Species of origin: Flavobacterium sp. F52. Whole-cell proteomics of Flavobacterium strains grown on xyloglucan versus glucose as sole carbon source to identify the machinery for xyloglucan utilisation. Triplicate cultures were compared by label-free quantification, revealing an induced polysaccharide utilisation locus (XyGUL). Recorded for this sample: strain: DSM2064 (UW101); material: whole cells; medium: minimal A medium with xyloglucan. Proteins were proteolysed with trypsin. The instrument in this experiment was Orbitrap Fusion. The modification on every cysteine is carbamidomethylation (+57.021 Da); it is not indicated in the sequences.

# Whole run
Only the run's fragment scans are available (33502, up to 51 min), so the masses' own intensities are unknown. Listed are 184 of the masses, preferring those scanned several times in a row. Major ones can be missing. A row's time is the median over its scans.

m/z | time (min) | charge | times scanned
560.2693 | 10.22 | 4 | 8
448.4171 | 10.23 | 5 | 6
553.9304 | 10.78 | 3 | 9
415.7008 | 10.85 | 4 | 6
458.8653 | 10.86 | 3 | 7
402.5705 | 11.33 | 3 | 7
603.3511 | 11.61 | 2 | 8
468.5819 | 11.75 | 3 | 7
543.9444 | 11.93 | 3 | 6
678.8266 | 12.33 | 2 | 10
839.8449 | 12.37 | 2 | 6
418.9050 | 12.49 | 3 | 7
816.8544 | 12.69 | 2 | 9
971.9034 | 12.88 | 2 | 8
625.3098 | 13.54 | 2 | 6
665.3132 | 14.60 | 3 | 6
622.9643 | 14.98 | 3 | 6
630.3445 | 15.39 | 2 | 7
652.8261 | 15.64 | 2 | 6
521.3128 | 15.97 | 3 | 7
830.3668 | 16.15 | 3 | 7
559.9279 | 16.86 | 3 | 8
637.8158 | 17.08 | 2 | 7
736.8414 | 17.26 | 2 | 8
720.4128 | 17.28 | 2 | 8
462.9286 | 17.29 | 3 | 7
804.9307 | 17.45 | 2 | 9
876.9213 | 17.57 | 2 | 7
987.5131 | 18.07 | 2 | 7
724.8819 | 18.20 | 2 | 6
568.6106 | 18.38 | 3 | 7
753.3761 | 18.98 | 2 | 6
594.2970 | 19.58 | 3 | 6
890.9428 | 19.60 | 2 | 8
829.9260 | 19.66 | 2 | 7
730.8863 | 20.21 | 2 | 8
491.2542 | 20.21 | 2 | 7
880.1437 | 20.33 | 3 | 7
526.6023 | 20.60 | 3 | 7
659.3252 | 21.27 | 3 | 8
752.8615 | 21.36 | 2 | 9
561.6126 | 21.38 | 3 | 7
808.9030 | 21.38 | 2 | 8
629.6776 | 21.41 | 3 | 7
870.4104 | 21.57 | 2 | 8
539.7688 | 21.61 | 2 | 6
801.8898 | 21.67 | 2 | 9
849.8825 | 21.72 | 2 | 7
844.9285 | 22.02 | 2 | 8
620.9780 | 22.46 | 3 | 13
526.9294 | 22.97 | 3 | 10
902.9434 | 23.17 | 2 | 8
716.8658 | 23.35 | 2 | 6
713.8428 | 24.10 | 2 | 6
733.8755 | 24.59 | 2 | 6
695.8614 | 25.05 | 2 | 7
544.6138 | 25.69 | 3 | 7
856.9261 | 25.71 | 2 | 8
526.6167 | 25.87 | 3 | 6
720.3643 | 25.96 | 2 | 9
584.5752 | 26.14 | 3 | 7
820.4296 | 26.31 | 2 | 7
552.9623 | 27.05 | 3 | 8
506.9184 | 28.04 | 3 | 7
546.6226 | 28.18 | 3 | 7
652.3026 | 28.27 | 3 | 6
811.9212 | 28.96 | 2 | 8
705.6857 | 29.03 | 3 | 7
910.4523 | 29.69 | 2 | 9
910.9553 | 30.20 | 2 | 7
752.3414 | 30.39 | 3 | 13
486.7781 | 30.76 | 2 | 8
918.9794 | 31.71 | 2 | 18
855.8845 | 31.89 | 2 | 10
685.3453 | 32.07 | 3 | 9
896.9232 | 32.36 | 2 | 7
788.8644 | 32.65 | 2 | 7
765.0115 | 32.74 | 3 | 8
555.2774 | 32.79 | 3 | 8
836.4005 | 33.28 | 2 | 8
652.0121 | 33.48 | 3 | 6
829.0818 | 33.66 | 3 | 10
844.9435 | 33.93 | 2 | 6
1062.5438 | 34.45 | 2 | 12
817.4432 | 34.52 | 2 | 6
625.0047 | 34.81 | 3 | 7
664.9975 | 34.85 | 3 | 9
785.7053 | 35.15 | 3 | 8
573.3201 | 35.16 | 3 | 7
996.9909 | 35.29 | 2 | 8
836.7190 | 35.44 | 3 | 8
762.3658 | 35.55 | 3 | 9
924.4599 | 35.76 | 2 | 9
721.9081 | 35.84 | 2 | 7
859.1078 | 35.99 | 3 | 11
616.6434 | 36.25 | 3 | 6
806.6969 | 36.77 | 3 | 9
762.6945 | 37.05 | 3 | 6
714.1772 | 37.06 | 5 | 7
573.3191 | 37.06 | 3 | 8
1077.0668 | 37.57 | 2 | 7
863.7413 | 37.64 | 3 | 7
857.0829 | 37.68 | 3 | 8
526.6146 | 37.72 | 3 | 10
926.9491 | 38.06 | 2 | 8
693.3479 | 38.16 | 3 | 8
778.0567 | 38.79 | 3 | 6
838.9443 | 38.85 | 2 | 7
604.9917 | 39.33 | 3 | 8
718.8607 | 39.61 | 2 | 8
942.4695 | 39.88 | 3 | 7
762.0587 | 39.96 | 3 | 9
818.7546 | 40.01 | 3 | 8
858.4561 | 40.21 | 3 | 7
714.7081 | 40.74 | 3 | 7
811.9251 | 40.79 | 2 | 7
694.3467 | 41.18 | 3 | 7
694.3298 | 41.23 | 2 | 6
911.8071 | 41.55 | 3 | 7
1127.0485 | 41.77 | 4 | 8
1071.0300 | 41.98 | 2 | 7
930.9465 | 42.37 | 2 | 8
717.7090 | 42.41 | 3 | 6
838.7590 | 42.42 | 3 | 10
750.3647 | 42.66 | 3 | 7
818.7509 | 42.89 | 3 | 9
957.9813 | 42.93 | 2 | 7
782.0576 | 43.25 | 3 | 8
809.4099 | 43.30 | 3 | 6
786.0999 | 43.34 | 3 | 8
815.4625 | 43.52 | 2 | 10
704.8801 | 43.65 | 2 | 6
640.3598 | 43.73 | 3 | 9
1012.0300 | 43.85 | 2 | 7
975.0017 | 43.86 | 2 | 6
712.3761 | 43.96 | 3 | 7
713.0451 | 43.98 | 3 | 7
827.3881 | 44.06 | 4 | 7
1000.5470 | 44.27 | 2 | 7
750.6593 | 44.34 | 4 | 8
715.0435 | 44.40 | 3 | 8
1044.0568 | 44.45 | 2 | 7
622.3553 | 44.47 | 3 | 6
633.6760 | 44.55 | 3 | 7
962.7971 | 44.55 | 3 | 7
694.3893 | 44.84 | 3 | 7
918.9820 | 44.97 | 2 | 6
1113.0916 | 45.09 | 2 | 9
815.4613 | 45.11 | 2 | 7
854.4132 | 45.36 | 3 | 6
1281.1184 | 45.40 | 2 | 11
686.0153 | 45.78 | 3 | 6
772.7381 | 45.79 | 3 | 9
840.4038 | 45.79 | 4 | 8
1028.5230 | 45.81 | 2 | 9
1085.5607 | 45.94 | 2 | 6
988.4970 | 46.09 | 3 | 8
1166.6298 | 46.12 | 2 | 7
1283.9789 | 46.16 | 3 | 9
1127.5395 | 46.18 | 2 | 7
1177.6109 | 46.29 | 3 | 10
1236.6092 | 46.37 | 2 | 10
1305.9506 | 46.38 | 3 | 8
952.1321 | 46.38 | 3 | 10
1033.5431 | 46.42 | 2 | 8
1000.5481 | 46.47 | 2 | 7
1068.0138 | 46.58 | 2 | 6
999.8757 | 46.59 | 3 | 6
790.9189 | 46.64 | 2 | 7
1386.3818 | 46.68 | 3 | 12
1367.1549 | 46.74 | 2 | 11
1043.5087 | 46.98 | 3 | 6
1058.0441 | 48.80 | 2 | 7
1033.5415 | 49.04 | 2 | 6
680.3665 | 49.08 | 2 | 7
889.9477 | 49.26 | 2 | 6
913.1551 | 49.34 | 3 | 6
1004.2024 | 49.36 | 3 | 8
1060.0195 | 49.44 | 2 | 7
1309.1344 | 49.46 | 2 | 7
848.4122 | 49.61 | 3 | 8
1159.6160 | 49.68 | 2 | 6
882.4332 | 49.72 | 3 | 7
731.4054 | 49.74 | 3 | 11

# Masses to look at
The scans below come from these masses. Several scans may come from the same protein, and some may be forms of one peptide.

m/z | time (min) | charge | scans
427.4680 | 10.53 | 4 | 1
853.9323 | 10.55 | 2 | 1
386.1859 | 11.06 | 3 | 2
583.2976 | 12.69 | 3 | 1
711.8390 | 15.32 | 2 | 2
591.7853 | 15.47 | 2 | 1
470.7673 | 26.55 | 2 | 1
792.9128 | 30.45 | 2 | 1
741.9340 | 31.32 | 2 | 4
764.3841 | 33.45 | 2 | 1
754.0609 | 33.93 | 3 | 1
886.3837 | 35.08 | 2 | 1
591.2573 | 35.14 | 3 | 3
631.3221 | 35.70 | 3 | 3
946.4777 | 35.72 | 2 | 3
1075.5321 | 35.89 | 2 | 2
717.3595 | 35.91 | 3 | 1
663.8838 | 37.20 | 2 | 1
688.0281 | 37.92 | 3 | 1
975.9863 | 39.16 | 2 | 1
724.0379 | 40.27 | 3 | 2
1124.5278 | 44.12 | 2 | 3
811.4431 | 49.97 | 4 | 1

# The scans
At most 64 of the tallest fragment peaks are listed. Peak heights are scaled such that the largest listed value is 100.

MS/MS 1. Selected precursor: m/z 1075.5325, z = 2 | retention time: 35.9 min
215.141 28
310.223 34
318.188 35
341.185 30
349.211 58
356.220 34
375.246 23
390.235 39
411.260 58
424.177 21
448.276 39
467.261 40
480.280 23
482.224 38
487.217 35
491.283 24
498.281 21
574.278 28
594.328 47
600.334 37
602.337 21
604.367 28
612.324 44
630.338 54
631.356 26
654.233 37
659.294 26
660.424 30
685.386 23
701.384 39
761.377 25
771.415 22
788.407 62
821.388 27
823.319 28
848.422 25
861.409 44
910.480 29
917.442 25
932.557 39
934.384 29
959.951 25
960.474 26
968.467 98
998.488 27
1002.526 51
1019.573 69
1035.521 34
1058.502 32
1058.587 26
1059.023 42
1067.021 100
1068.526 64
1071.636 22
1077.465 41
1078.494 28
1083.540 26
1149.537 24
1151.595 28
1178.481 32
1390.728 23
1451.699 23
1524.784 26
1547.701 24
Annotation:
y3+ +KDK: 390.235
y4+ +T: 491.283
y5+ +I: 604.367
y7+ +ED: 848.422
y9+ +DW: 1149.537
y15++: 861.409
y17++ +TI: 968.467
b2+ +TI: 215.141
b6+: 630.338
b7+ +A: 701.384
b8+ +S: 788.407
y17-NH3++: 959.951
b4-H2O+: 411.260
b6-H2O+: 612.324
precursor-NH3++: 1067.021
ID: TITISNASNVDWEDITKDK (very high)

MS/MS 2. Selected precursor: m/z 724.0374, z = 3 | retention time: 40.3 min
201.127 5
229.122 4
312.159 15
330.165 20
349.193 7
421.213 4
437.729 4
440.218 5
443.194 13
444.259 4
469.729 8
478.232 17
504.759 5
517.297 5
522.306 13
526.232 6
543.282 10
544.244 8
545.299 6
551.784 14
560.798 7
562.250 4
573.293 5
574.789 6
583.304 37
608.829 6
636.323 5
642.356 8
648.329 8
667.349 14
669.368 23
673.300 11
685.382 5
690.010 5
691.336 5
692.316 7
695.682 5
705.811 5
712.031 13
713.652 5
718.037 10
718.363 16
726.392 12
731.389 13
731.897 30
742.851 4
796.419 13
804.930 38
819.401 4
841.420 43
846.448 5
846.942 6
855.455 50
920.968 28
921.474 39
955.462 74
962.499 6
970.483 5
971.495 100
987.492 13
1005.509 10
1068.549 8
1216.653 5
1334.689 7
Annotation:
y4+: 522.306
y5+ +F: 669.368
y6+ +G: 726.392
y7+ +N[Deamidated]: 841.420
y7++: 421.213
y8+ +N: 955.462
y8++: 478.232
y9+ +I: 1068.549
y10++ +P: 583.304
y12++ +PA: 667.349
y13++ +K: 731.389
y14++ +F: 804.930
y15++ +T: 855.455
y16++ +M: 920.968
y17++ +T: 971.495
b2+ +EV: 229.122
b3+ +T: 330.165
b5+ +MT: 562.250
b9+: 1005.509
b10++ +P: 551.784
y8-NH3++: 469.729
y10-NH3++: 574.789
y14-NH3++: 796.419
y15-H2O++: 846.448
y15-NH3++: 846.942
y17-H2O++: 962.499
b3-H2O+: 312.159
b4-H2O+: 443.194
b5-H2O+: 544.244
b7-H2O+: 819.401
b9-H2O+: 987.492
b14-NH3++: 742.851
a2+: 201.127
precursor-H2O+++: 718.037
precursor-NH3+++: 718.363
internal-FKPA: 444.259
y16++ iso1: 921.474
ID: EVTMTFKPAPINN[Deamidated]GFTFVR (very high)

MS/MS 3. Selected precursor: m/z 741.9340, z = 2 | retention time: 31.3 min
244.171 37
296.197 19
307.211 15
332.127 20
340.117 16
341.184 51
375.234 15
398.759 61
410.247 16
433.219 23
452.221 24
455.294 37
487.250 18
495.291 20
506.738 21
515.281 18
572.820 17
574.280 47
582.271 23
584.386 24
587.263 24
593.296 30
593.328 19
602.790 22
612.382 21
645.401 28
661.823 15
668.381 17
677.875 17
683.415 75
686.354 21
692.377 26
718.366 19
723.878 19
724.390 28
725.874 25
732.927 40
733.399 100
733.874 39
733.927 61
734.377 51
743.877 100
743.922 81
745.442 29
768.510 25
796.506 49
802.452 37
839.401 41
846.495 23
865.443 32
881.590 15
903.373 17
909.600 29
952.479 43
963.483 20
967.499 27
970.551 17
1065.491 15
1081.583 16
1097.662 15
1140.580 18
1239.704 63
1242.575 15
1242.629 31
Annotation:
y4+: 487.250
y5+ +S: 574.280
y9+: 970.551
b6+: 612.382
b7+ +A: 683.415
b8+ +I: 796.506
b8++: 398.759
b9+ +L: 909.600
b9++: 455.294
b12+ +SEN: 1239.704
y3-NH3+: 341.184
a6+: 584.386
a8+: 768.510
a9+: 881.590
precursor-H2O++: 732.927
ID: RATAIVAILSENPK (very high)
Source protein: OmpA/MotB domain-containing protein (NU08_2995, A0A444VX17, Flavobacterium anhuiense)

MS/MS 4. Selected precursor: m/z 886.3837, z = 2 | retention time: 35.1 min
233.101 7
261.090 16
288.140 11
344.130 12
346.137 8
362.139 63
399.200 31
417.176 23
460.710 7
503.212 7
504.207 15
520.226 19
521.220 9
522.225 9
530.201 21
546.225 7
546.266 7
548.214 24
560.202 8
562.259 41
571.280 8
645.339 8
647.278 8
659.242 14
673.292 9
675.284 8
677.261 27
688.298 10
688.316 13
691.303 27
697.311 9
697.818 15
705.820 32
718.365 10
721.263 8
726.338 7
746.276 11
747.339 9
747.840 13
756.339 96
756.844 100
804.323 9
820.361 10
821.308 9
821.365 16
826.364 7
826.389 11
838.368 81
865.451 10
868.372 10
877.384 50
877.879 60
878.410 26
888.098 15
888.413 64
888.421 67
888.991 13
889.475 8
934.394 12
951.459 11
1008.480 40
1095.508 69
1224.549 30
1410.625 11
Annotation:
y3+ +HDK: 399.200
y4+ +Y: 562.259
y5+ +E: 691.303
y6+ +F: 838.368
y7+ +I: 951.459
y8+ +G: 1008.480
y9+ +S: 1095.508
y10+ +E: 1224.549
y11+ +W: 1410.625
y11++: 705.820
y12++ +T: 756.339
b2+ +ME: 261.090
b3+ +T: 362.139
b4+ +W: 548.214
b5+ +E: 677.261
b7+ +SG: 821.308
b8+ +I: 934.394
y5-H2O+: 673.292
y6-H2O+: 820.361
y11-NH3++: 697.311
y12-H2O++: 747.339
y12-NH3++: 747.840
b3-H2O+: 344.130
b4-H2O+: 530.201
b5-H2O+: 659.242
b6-H2O+: 746.276
b13-H2O++: 804.323
precursor-H2O++: 877.384
precursor-NH3++: 877.879
internal-ETW: 417.176
internal-TWES: 504.207
y11-NH3++ iso1: 697.818
y12++ iso1: 756.844
ID: METWESGIFEYHDK (very high)
Source protein: 2,3,4,5-tetrahydropyridine-2,6-dicarboxylate N-succinyltransferase (dapD, A0AAC9D0A7, Flavobacterium anhuiense)

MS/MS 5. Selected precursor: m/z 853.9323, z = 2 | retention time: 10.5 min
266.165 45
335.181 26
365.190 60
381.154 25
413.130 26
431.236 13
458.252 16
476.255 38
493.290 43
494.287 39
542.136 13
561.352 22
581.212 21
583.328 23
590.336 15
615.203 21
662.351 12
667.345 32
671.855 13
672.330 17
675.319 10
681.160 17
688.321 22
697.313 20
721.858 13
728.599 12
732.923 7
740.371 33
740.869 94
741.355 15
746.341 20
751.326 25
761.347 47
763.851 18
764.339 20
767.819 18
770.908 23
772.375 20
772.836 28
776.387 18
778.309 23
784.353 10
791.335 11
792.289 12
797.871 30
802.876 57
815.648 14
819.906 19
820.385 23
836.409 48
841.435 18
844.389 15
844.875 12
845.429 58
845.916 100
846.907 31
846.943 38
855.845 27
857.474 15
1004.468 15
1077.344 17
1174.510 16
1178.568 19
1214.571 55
Annotation:
y3+ +QQR: 431.236
y7+: 761.347
y11+: 1214.571
y13++ +HK: 740.371
b3+ +INH: 365.190
b4+ +K: 493.290
b5+ +P: 590.336
b4-NH3+: 476.255
precursor-NH3++: 845.429
ID: INHKPNELSGGEQQR (high)
Source protein: ABC transporter-like protein (NU08_3608, A0A444VUD7, Flavobacterium anhuiense)

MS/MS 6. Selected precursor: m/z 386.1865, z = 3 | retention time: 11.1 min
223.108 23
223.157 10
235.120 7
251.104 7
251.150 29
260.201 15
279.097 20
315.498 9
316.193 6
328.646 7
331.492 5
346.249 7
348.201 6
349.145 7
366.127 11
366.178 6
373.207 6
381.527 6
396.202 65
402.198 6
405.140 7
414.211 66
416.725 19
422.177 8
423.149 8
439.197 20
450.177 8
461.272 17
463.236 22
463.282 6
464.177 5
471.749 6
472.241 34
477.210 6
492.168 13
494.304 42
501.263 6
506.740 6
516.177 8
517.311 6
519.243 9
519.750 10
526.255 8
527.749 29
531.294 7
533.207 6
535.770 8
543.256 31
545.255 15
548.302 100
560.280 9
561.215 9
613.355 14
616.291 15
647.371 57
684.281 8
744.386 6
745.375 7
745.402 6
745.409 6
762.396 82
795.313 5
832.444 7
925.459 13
Annotation:
y3+ +KAK: 346.249
y4+ +D: 461.272
y5+ +S: 548.302
y6+ +V: 647.371
y7+ +D: 762.396
y8+ +Y: 925.459
y8++: 463.236
y7-H2O+: 744.386
y7-NH3+: 745.375
y10-H2O++: 526.255
b5-H2O+: 492.168
internal-SYD: 366.127
internal-SDKA: 402.198
internal-GSYD: 423.149
ID: SGSYDVSDKAK (very high)
Source protein: Motility protein B (motB, A0A437U9G7, Flavobacterium columnare)

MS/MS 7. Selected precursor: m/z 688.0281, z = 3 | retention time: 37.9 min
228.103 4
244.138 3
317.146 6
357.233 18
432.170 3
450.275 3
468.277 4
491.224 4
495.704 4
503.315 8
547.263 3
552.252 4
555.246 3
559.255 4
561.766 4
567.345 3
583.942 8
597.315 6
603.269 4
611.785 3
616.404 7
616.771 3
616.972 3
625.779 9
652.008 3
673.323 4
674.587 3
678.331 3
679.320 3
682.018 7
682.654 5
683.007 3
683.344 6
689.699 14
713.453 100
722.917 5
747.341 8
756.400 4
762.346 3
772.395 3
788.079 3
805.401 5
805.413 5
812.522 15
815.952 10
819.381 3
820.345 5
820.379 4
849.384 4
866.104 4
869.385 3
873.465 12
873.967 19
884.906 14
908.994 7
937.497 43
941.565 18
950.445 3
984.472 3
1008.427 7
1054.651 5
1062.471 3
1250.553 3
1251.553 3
Annotation:
y5+: 503.315
y6+ +L: 616.404
y7+ +P: 713.453
y7++: 357.233
y8+ +V: 812.522
y9+ +E: 941.565
y10+ +I: 1054.651
y13++ +DKF: 722.917
y15++ +GE: 815.952
y16++ +D: 873.465
y17++ +A: 908.994
y18++ +G: 937.497
b4+: 317.146
b5+ +D: 432.170
b10+: 1008.427
b12+ +IE: 1250.553
b12++: 625.779
b10-H2O++: 495.704
b11-H2O++: 552.252
b12-H2O++: 616.771
precursor-H2O+++: 682.018
internal-PLGTV: 468.277
internal-PLGTVV: 567.345
y16++ iso1: 873.967
b12+ iso1: 1251.553
ID: STGADGEDKFIEVPLGTVVK (very high)

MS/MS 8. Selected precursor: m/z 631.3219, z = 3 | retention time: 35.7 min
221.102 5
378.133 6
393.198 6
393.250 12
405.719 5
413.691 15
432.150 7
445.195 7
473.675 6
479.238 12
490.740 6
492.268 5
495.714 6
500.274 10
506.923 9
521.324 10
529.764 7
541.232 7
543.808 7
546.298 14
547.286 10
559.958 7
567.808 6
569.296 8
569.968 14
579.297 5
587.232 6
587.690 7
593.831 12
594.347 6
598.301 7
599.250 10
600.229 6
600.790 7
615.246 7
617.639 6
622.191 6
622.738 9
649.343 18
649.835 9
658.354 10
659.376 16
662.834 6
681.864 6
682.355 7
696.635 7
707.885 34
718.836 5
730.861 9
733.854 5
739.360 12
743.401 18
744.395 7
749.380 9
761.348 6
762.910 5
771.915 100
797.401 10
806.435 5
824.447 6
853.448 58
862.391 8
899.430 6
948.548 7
Annotation:
y3+ +FVK: 393.250
y9+: 948.548
y11++ +TH: 593.831
y12++ +E: 658.354
y13++ +V: 707.885
y14++ +A: 743.401
y15++ +G: 771.915
y16++ +Y: 853.448
y16+++: 569.296
y12-H2O++: 649.343
y12-NH3++: 649.835
y15-H2O++: 762.910
ID: GEYGAVETHGGSLLQFVK (high)

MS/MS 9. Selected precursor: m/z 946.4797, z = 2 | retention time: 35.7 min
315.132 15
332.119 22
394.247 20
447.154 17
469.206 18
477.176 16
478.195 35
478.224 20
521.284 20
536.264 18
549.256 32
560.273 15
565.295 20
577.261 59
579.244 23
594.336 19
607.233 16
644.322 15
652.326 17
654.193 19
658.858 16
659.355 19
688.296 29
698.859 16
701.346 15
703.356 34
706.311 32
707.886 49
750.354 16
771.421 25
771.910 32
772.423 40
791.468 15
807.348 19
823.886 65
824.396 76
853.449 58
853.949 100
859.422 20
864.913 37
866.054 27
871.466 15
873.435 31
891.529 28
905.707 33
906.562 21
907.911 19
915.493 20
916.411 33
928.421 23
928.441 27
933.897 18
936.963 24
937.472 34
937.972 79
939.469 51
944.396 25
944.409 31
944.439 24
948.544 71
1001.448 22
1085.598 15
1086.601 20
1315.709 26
The same neutral mass as scan 8, in a different charge state and at about the same time. Recurring here: that scan's y9+, y13++, y15++ and y16++.
Annotation:
y8+: 891.529
y9+ +G: 948.544
y10+ +H: 1085.598
y12+ +ET: 1315.709
y13++ +V: 707.886
y15++ +GA: 771.910
y16++ +Y: 853.449
b5+: 478.195
b6+ +V: 577.261
b7+ +E: 706.311
b8+ +T: 807.348
b9+ +H: 944.409
b10+ +G: 1001.448
b15++: 750.354
b16++ +F: 823.886
b17++ +V: 873.435
b3-H2O+: 332.119
b7-H2O+: 688.296
b17-NH3++: 864.913
a9+: 916.411
precursor-H2O++: 937.472
precursor-NH3++: 937.972
y16++ iso1: 853.949
y10+ iso1: 1086.601
ID: GEYGAVETHGGSLLQFVK (very high)

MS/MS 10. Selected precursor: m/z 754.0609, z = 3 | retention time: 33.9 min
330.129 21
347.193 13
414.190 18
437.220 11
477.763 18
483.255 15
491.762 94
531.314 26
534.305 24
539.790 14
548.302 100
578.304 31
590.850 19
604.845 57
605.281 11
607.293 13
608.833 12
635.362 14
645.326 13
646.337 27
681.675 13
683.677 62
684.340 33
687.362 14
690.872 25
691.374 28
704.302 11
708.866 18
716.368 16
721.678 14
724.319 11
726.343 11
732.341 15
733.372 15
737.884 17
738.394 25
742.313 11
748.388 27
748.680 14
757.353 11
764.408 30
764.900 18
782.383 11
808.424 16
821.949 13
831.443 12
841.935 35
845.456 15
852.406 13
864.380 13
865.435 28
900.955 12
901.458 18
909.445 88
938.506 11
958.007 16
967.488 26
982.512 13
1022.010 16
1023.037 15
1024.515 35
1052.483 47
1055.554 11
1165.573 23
Annotation:
y3+ +EAK: 347.193
y5+ +AI: 531.314
y6+ +N[Deamidated]: 646.337
y7+ +S: 733.372
y10+ +GDF: 1052.483
y11+ +I: 1165.573
y14++ +LHL: 764.900
y16++ +PG: 841.935
y18++ +NH: 967.488
y18+++: 645.326
y19++ +N: 1024.515
y20+++ +V: 716.368
b5+: 578.304
b8+ +PGL: 845.456
b9+ +H: 982.512
b9++: 491.762
b10++ +L: 548.302
b11++ +I: 604.845
b13++ +GD: 690.872
b14++ +F: 764.408
b16++ +SN[Deamidated]: 865.435
b17++ +A: 900.955
b19++ +IE: 1022.010
y17-H2O++: 901.458
b9-NH3++: 483.255
b10-NH3++: 539.790
precursor-NH3+++: 748.388
b13++ iso1: 691.374
ID: LVNNHPGLHLIGDFSN[Deamidated]AIEAK (very high)
Source protein: LytTR family two component transcriptional regulator (yehT_6, A0A1G5GVA4, Flavobacterium anhuiense)

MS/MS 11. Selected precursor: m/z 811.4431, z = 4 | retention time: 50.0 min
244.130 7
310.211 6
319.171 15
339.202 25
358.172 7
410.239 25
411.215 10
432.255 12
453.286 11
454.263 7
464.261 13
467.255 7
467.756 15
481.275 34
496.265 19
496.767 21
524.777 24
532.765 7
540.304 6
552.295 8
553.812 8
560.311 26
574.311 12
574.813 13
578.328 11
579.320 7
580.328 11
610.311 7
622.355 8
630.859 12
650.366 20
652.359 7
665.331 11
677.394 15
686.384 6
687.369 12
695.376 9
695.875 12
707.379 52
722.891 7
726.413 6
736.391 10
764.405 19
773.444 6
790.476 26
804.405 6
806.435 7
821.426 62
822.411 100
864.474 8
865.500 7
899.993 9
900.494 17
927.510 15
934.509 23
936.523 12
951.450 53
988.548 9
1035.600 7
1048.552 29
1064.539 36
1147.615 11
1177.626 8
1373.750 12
Annotation:
y3+ +GSR: 319.171
y4+ +I: 432.255
y5+ +F: 579.320
y6+ +A: 650.366
y7+ +G: 707.379
y8+ +D: 822.411
y9+ +E: 951.450
y10+ +I: 1064.539
y10++: 532.765
y11+ +I: 1177.626
y13+ +PV: 1373.750
y13++: 687.369
y14++ +A: 722.891
y18++: 927.510
b4+: 464.261
b7+ +SGG: 665.331
b8+ +V: 764.405
b9+ +G: 821.426
b9++: 411.215
b10+ +I: 934.509
b10++: 467.756
b11++ +G: 496.265
b12+ +G: 1048.552
b12++: 524.777
b13+ +V: 1147.615
b13++: 574.311
b14++ +L: 630.859
b15++ +E: 695.376
b18++ +PLQ: 864.474
b19++ +A: 899.993
b9-NH3+: 804.405
b15-H2O++: 686.384
internal-PVI: 310.211
internal-PLQ: 339.202
internal-PLQA: 410.239
internal-PLQAA: 481.275
internal-PLQAAP: 578.328
b11++ iso1: 496.767
b13++ iso1: 574.813
b15++ iso1: 695.875
b19++ iso1: 900.494
ID: NVHLSGGVGIGGVLEPLQAAPVIIEDGAFIGSR (very high)
Source protein: 2,3,4,5-tetrahydropyridine-2,6-dicarboxylate N-succinyltransferase (dapD, A0AAC9D0A7, Flavobacterium anhuiense)

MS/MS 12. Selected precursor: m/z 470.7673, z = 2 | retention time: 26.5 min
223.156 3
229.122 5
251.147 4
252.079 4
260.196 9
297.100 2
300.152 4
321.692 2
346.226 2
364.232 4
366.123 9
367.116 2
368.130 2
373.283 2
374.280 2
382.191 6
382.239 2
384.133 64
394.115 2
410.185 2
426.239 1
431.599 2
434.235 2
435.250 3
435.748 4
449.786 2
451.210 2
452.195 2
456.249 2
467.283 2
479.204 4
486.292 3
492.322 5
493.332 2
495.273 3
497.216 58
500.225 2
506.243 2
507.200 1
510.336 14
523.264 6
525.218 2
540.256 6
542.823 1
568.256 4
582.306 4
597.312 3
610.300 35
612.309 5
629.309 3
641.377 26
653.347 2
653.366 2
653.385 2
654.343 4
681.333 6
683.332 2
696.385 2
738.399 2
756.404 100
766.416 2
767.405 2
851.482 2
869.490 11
Annotation:
y2+ +LK: 260.196
y3+ +L: 373.283
y4+ +H: 510.336
y5+ +M: 641.377
y6+ +D: 756.404
y7+ +I: 869.490
y7++: 435.250
b3+ +AID: 300.152
b5+ +MH: 568.256
b6+ +L: 681.333
y6-H2O+: 738.399
y7-H2O+: 851.482
y7-H2O++: 426.239
a5+: 540.256
internal-HLL: 364.232
internal-MHL: 382.191
internal-DMH: 384.133
internal-MHLL: 495.273
internal-IDMH: 497.216
ID: AIDMHLLK (very high)
Source protein: LytTR family two component transcriptional regulator (yehT_6, A0A1G5GVA4, Flavobacterium anhuiense)

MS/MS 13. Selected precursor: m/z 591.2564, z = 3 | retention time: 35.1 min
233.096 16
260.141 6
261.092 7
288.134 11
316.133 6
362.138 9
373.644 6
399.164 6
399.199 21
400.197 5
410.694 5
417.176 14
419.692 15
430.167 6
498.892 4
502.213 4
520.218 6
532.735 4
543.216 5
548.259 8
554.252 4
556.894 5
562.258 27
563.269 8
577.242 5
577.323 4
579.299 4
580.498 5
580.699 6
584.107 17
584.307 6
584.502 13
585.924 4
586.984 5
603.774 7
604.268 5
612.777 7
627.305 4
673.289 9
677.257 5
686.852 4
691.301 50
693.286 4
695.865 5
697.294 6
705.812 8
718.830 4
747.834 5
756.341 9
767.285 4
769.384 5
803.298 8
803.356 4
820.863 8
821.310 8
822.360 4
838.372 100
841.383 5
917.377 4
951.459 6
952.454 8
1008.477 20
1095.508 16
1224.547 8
The same neutral mass as scan 4, in a different charge state and at about the same time. Shared peaks include scan 4's y5+, y6+, y7+, y8+, y9+, y10+, y11++ and y12++.
Annotation:
y3+ +HDK: 399.199
y4+ +Y: 562.258
y5+ +E: 691.301
y6+ +F: 838.372
y6++: 419.692
y7+ +I: 951.459
y8+ +G: 1008.477
y9+ +S: 1095.508
y9++: 548.259
y10+ +E: 1224.547
y10++: 612.777
y11++ +W: 705.812
y12++ +T: 756.341
y13++ +E: 820.863
b2+ +ME: 261.092
b3+ +T: 362.138
b5+ +WE: 677.257
b7+ +SG: 821.310
y5-H2O+: 673.289
y10-H2O++: 603.774
y10-NH3++: 604.268
y12-NH3++: 747.834
b7-H2O+: 803.298
a2+: 233.096
internal-TW-CO: 260.141
internal-TW: 288.134
internal-ETW-H2O: 399.164
internal-ETW: 417.176
internal-FEYH: 577.242
ID: METWESGIFEYHDK (very high)
Source protein: 2,3,4,5-tetrahydropyridine-2,6-dicarboxylate N-succinyltransferase (dapD, A0AAC9D0A7, Flavobacterium anhuiense)

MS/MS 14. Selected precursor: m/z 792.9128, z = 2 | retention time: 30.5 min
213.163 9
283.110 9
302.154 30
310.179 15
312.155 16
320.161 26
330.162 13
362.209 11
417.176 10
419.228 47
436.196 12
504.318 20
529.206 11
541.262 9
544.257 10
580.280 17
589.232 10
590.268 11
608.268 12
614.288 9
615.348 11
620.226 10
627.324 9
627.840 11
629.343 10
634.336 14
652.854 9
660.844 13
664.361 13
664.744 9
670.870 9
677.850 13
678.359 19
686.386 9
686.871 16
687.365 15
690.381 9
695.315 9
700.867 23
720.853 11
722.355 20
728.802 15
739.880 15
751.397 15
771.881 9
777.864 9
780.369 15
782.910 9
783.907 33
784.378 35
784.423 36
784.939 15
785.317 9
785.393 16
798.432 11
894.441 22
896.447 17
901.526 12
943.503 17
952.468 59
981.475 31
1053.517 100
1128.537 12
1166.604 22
Annotation:
y2+ +YK: 310.179
y6+: 664.361
y7+ +S: 751.397
y10+ +GGS: 952.468
y11+ +T: 1053.517
y12+ +L: 1166.604
b3+ +FTA: 320.161
b4+ +V: 419.228
b7+ +LTG: 690.381
b3-H2O+: 302.154
b6-H2O+: 615.348
precursor-H2O++: 783.907
ID: FTAVLTGGSSPSGIYK (very high)

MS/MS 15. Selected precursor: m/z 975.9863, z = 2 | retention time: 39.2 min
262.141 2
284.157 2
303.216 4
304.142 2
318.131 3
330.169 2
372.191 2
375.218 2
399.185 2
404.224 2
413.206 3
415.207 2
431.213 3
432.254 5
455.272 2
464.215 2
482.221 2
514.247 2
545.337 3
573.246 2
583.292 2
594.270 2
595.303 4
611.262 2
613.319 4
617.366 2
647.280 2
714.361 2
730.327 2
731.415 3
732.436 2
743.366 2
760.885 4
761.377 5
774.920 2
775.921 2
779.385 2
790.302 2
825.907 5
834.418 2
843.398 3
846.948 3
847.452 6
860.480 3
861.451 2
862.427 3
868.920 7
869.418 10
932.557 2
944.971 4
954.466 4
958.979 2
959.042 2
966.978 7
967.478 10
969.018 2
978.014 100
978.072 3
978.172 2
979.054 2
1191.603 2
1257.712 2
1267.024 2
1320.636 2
Annotation:
y2+ +KR: 303.216
y3+ +E: 432.254
y4+ +I: 545.337
y5+ +W: 731.415
y9+: 1191.603
y10+ +E: 1320.636
y12++ +TV: 760.885
y14++ +SE: 868.920
b4+: 431.213
b3-H2O+: 284.157
b4-H2O+: 413.206
b5-H2O+: 514.247
b6-H2O+: 613.319
b8-H2O+: 843.398
precursor-H2O++: 966.978
precursor-NH3++: 967.478
internal-SET: 318.131
y14++ iso1: 869.418
ID: TISETVETTEEWIEKR (very high)

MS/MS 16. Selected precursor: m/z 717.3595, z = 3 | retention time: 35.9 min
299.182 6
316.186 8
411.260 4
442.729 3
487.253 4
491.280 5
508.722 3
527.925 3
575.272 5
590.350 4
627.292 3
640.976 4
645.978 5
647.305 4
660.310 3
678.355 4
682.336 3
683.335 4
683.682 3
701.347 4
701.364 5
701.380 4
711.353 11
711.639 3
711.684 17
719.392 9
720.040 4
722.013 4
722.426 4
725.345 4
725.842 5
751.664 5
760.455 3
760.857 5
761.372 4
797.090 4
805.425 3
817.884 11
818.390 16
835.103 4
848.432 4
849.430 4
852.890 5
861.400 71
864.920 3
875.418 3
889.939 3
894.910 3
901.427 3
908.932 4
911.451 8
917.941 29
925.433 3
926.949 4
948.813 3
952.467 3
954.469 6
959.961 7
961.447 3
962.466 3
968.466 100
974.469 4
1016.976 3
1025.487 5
Same neutral mass as scan 1, at another charge and at about the same time. Shared peaks include that scan's b7+, y4+, y7+, y15++ and y17++.
Annotation:
y4+: 491.280
y6+ +DI: 719.392
y7+ +E: 848.432
y9++ +DW: 575.272
y12++ +SNV: 725.345
y13++ +A: 760.857
y14++ +N: 817.884
y15++ +S: 861.400
y16++ +I: 917.941
y17++ +T: 968.466
y17+++: 645.978
b3+ +TIT: 316.186
b7+: 701.380
y15-NH3++: 852.890
y16-H2O++: 908.932
y17-NH3++: 959.961
b4-H2O+: 411.260
precursor-H2O+++: 711.353
precursor-NH3+++: 711.684
y12++ iso1: 725.842
y14++ iso1: 818.390
y7+ iso1: 849.430
ID: TITISNASNVDWEDITKDK (very high)

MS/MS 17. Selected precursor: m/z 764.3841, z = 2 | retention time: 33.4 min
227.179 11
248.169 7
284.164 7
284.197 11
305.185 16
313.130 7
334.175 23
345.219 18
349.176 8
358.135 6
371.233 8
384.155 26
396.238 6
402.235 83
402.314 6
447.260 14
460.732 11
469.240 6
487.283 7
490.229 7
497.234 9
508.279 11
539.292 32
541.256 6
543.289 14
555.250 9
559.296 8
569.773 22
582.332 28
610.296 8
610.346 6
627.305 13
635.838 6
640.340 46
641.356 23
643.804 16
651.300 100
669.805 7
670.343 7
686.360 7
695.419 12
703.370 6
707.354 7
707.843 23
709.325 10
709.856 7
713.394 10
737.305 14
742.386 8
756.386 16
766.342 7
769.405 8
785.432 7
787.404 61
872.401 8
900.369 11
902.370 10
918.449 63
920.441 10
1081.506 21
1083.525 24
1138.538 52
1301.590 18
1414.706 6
Annotation:
y3+ +GTK: 305.185
y4+ +P: 402.235
y5+ +H: 539.292
y6+ +T: 640.340
y7+ +F: 787.404
y8+ +M: 918.449
y9+ +Y: 1081.506
y9++: 541.256
y10+ +G: 1138.538
y10++: 569.773
y11+ +Y: 1301.590
y11++: 651.300
y12+ +L: 1414.706
y12++: 707.843
b2+ +LL: 227.179
b4+ +YG: 447.260
y7-H2O+: 769.405
internal-LYG: 334.175
internal-YGY: 384.155
ID: LLYGYMFTHPGTK (very high)
Source protein: 1,4-alpha-glucan branching enzyme GlgB (glgB, A0AAC9D2D4, Flavobacterium anhuiense)

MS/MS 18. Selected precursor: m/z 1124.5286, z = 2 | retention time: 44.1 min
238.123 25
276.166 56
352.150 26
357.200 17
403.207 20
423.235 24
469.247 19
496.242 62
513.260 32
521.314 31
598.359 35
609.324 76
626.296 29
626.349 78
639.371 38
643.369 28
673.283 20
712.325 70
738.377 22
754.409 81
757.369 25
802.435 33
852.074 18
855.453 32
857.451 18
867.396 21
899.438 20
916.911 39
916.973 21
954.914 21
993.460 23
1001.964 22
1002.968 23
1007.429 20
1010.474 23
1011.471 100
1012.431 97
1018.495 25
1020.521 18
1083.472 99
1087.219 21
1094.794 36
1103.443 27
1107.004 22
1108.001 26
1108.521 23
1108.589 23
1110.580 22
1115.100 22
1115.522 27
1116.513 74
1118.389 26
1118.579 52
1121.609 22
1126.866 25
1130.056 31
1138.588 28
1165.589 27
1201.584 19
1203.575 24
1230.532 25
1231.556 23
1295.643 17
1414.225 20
Annotation:
y2+ +TR: 276.166
y3+ +F: 423.235
y6+ +SSD: 712.325
y9+ +GDQ: 1012.431
y10+ +A: 1083.472
y11+ +F: 1230.532
y18++: 1010.474
b5+: 513.260
b6+ +I: 626.349
b7+ +Q: 754.409
b8+ +T: 855.453
b10+ +YF: 1165.589
y16-NH3++: 916.911
y18-NH3++: 1001.964
b5-NH3+: 496.242
b6-NH3+: 609.324
a6+: 598.359
precursor-H2O++: 1115.522
ID: DLLGNIQTYFAGDQSSDFTR (very high)

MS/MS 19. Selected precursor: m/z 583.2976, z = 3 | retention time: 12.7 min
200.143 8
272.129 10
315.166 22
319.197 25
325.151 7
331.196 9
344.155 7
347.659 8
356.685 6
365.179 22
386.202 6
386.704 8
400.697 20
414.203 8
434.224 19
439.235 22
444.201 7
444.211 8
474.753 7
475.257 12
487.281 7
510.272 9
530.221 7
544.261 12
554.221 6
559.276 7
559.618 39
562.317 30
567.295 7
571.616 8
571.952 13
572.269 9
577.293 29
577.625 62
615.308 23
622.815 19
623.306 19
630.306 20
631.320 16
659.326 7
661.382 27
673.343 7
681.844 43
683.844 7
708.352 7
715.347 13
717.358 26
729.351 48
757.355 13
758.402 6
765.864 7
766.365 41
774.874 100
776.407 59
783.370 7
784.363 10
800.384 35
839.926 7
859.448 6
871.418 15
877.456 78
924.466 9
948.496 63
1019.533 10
Annotation:
y3+ +ATK: 319.197
y4+ +D: 434.224
y5+ +K: 562.317
y6+ +V: 661.382
y6++: 331.196
y7+ +D: 776.407
y8+ +T: 877.456
y8++: 439.235
y9+ +A: 948.496
y9++: 474.753
y10+ +A: 1019.533
y10++: 510.272
y11++ +N: 567.295
y12++ +Q: 631.320
y13++ +T: 681.844
y14++ +A: 717.358
y15++ +D: 774.874
y16+++ +K: 559.618
b3+ +AKD: 315.166
b4+ +A: 386.202
b6+ +TQ: 615.308
b7+ +N: 729.351
b7++: 365.179
b8+ +A: 800.384
b8++: 400.697
b9+ +A: 871.418
b14++: 715.347
y7-H2O+: 758.402
y8-H2O+: 859.448
y12-NH3++: 622.815
y14-H2O++: 708.352
y15-H2O++: 765.864
y15-NH3++: 766.365
b8-NH3+: 783.370
precursor-H2O+++: 577.293
precursor-NH3+++: 577.625
internal-TQN: 344.155
ID: AKDATQNAATDVKDATK (very high)

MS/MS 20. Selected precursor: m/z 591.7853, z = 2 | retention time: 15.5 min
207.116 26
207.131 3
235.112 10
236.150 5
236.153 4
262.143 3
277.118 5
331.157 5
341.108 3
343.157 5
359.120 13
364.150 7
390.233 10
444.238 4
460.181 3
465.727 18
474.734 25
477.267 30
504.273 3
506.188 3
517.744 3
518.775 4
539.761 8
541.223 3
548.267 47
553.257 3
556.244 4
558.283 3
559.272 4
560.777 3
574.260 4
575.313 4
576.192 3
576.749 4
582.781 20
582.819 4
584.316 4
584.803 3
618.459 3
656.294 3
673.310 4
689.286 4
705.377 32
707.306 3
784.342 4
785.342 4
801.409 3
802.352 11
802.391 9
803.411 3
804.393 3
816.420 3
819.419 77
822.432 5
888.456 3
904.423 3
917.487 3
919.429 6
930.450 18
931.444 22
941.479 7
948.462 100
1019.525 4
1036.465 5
Annotation:
y2+ +DK: 262.143
y3+ +K: 390.233
y4+ +S: 477.267
y6+ +DL: 705.377
y7+ +N: 819.419
y8+ +E: 948.462
y8++: 474.734
y9++ +F: 548.267
b3+ +SFE: 364.150
b9+: 1036.465
y7-H2O+: 801.409
y7-NH3+: 802.391
y8-H2O+: 930.450
y8-NH3+: 931.444
y8-H2O++: 465.727
y9-NH3++: 539.761
b4-H2O+: 460.181
b5-NH3+: 576.192
a2+: 207.116
precursor-H2O++: 582.781
internal-FE: 277.118
internal-END-H2O: 341.108
internal-END: 359.120
internal-FEND: 506.188
ID: SFENDLSKDK (very high)
Source protein: LytTR family two component transcriptional regulator (yehT_6, A0A1G5GVA4, Flavobacterium anhuiense)

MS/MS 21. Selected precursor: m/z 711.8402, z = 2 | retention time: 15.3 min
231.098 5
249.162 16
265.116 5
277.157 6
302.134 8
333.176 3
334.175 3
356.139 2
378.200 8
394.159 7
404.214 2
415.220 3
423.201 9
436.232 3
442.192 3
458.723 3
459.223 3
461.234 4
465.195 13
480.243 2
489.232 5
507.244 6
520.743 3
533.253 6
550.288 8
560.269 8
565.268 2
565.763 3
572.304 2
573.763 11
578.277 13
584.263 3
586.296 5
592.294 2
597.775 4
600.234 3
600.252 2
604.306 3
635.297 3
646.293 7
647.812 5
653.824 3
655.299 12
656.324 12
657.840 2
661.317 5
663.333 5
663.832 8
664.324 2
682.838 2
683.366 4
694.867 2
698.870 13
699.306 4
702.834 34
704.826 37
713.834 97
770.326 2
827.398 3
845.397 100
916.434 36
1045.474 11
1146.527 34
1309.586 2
Annotation:
y3+ +ADK: 333.176
y4+ +A: 404.214
y5+ +E: 533.253
y6+ +Q: 661.317
y8+ +PS: 845.397
y8++: 423.201
y9+ +A: 916.434
y9++: 458.723
y10+ +E: 1045.474
y11+ +T: 1146.527
y11++: 573.763
y12+ +Y: 1309.586
y12++: 655.299
b2+ +IY: 277.157
b3+ +T: 378.200
b4+ +E: 507.244
b5+ +A: 578.277
y8-H2O+: 827.398
y12-H2O++: 646.293
b4-H2O+: 489.232
b5-H2O+: 560.269
a2+: 249.162
a5+: 550.288
precursor-H2O++: 702.834
internal-TE: 231.098
internal-YT: 265.116
internal-TEA: 302.134
internal-YTE: 394.159
internal-PSQE: 442.192
internal-YTEA: 465.195
internal-PSQEAA: 584.263
y9++ iso1: 459.223
ID: IYTEAPSQEAADK (very high)

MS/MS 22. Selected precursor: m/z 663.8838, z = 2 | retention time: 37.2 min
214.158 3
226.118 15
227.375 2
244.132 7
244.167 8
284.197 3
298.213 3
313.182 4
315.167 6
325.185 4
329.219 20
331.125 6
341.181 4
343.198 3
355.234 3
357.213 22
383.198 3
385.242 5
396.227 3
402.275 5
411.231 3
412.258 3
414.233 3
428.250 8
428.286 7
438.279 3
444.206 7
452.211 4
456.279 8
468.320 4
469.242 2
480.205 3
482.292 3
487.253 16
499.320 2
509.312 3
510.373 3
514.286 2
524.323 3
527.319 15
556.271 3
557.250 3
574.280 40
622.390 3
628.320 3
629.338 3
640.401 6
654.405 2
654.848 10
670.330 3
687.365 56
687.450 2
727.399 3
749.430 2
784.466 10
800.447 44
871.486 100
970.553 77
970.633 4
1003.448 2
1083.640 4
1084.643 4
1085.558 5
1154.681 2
Compared with scan 3, this peptide measures about 156.10 Da lighter. Shared peaks include that scan's y4+, y5+ and y9+. Moved by the same mass: scan 3's b6+ to 456.279 (b5+ here), b7+ to 527.319 (b6+ here), b8+ to 640.401 (b7+ here).
Annotation:
y2+ +PK: 244.167
y4+ +EN: 487.253
y5+ +S: 574.280
y6+ +L: 687.365
y7+ +I: 800.447
y8+ +A: 871.486
y9+ +V: 970.553
y10+ +I: 1083.640
y11+ +A: 1154.681
b3+ +ATA: 244.132
b4+ +I: 357.213
b5+ +V: 456.279
b6+ +A: 527.319
b7+ +I: 640.401
y3-NH3+: 341.181
y4-H2O+: 469.242
y5-H2O+: 556.271
y5-NH3+: 557.250
y6-NH3+: 670.330
b3-H2O+: 226.118
b6-H2O+: 509.312
b7-H2O+: 622.390
a4+: 329.219
a5+: 428.286
a6+: 499.320
internal-AIV: 284.197
internal-AIL: 298.213
internal-SEN: 331.125
internal-AIVA: 355.234
internal-TAIV: 385.242
internal-LSEN: 444.206
y10+ iso1: 1084.643
ID: ATAIVAILSENPK (very high)
Source protein: OmpA/MotB domain-containing protein (NU08_2995, A0A444VX17, Flavobacterium anhuiense)

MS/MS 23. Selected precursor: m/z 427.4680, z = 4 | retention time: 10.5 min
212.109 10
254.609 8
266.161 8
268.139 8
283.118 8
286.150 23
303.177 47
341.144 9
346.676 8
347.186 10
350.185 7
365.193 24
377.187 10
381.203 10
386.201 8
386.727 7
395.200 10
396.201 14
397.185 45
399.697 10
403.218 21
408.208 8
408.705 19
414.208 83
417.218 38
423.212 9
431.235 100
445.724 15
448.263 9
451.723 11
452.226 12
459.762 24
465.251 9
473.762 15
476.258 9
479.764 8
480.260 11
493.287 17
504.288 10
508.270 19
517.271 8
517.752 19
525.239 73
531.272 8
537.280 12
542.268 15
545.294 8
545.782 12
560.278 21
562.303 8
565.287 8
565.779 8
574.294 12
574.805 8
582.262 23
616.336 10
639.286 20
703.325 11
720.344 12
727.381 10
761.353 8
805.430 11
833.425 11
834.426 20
The same neutral mass as scan 5, in a different charge state and at about the same time. The peaks in common include scan 5's b3+, b4+, y3+ and y7+.
Annotation:
y2+ +QR: 303.177
y3+ +Q: 431.235
y4+ +E: 560.278
y7+ +SGG: 761.353
b3+ +INH: 365.193
b4+ +K: 493.287
b7+ +PNE: 833.425
b7++: 417.218
b8++ +L: 473.762
b9++ +S: 517.271
b10++ +G: 545.782
b11++ +G: 574.294
y2-NH3+: 286.150
y3-NH3+: 414.208
y4-H2O+: 542.268
b3-H2O+: 347.186
b4-NH3+: 476.258
b7-H2O++: 408.208
b7-NH3++: 408.705
b9-H2O++: 508.270
b11-H2O++: 565.287
b11-NH3++: 565.779
a7+: 805.430
precursor-NH3++++: 423.212
internal-HK: 266.161
internal-PNE: 341.144
ID: INHKPNELSGGEQQR (very high)
Source protein: ABC transporter-like protein (NU08_3608, A0A444VUD7, Flavobacterium anhuiense)

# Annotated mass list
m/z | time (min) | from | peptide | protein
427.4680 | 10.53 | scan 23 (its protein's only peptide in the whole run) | INHKPNELSGGEQQR | ABC transporter-like protein (A0A444VUD7) (rests on one peptide)
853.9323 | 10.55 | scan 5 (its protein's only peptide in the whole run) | INHKPNELSGGEQQR | ABC transporter-like protein (A0A444VUD7) (rests on one peptide)
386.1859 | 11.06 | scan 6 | SGSYDVSDKAK | motB
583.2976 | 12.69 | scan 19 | AKDATQNAATDVKDATK | -
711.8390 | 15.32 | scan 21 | IYTEAPSQEAADK | -
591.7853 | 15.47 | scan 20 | SFENDLSKDK | LytTR family two component transcriptional regulator (A0A1G5GVA4)
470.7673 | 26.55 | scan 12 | AIDMHLLK | LytTR family two component transcriptional regulator (A0A1G5GVA4)
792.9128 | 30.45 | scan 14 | FTAVLTGGSSPSGIYK | -
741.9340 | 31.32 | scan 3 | RATAIVAILSENPK | OmpA/MotB domain-containing protein (A0A444VX17)
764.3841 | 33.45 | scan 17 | LLYGYMFTHPGTK | glgB
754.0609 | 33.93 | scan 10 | LVNNHPGLHLIGDFSN[Deamidated]AIEAK | LytTR family two component transcriptional regulator (A0A1G5GVA4)
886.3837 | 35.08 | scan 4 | METWESGIFEYHDK | dapD
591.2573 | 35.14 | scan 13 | METWESGIFEYHDK | dapD
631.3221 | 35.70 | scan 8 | GEYGAVETHGGSLLQFVK | -
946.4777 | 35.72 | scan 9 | GEYGAVETHGGSLLQFVK | -
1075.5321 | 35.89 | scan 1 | TITISNASNVDWEDITKDK | -
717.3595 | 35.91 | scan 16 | TITISNASNVDWEDITKDK | -
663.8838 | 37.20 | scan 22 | ATAIVAILSENPK | OmpA/MotB domain-containing protein (A0A444VX17)
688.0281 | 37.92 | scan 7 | STGADGEDKFIEVPLGTVVK | -
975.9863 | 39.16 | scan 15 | TISETVETTEEWIEKR | -
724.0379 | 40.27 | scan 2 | EVTMTFKPAPINN[Deamidated]GFTFVR | -
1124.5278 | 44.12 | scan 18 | DLLGNIQTYFAGDQSSDFTR | -
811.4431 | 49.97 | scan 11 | NVHLSGGVGIGGVLEPLQAAPVIIEDGAFIGSR | dapD

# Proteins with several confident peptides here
- Scans 3 and 22: 2 peptides of OmpA/MotB domain-containing protein (NU08_2995, A0A444VX17, Flavobacterium anhuiense). These scans cover residues 250-263 of its 314 residues.
- Scans 4, 11 and 13: 2 peptides of 2,3,4,5-tetrahydropyridine-2,6-dicarboxylate N-succinyltransferase (dapD, A0AAC9D0A7, Flavobacterium anhuiense). These scans cover residues 68-81 and 145-177 of its 271 residues.
- Scans 10, 12 and 20: 3 peptides of LytTR family two component transcriptional regulator (yehT_6, A0A1G5GVA4, Flavobacterium anhuiense). These scans cover residues 21-41, 114-121 and 175-184 of its 232 residues.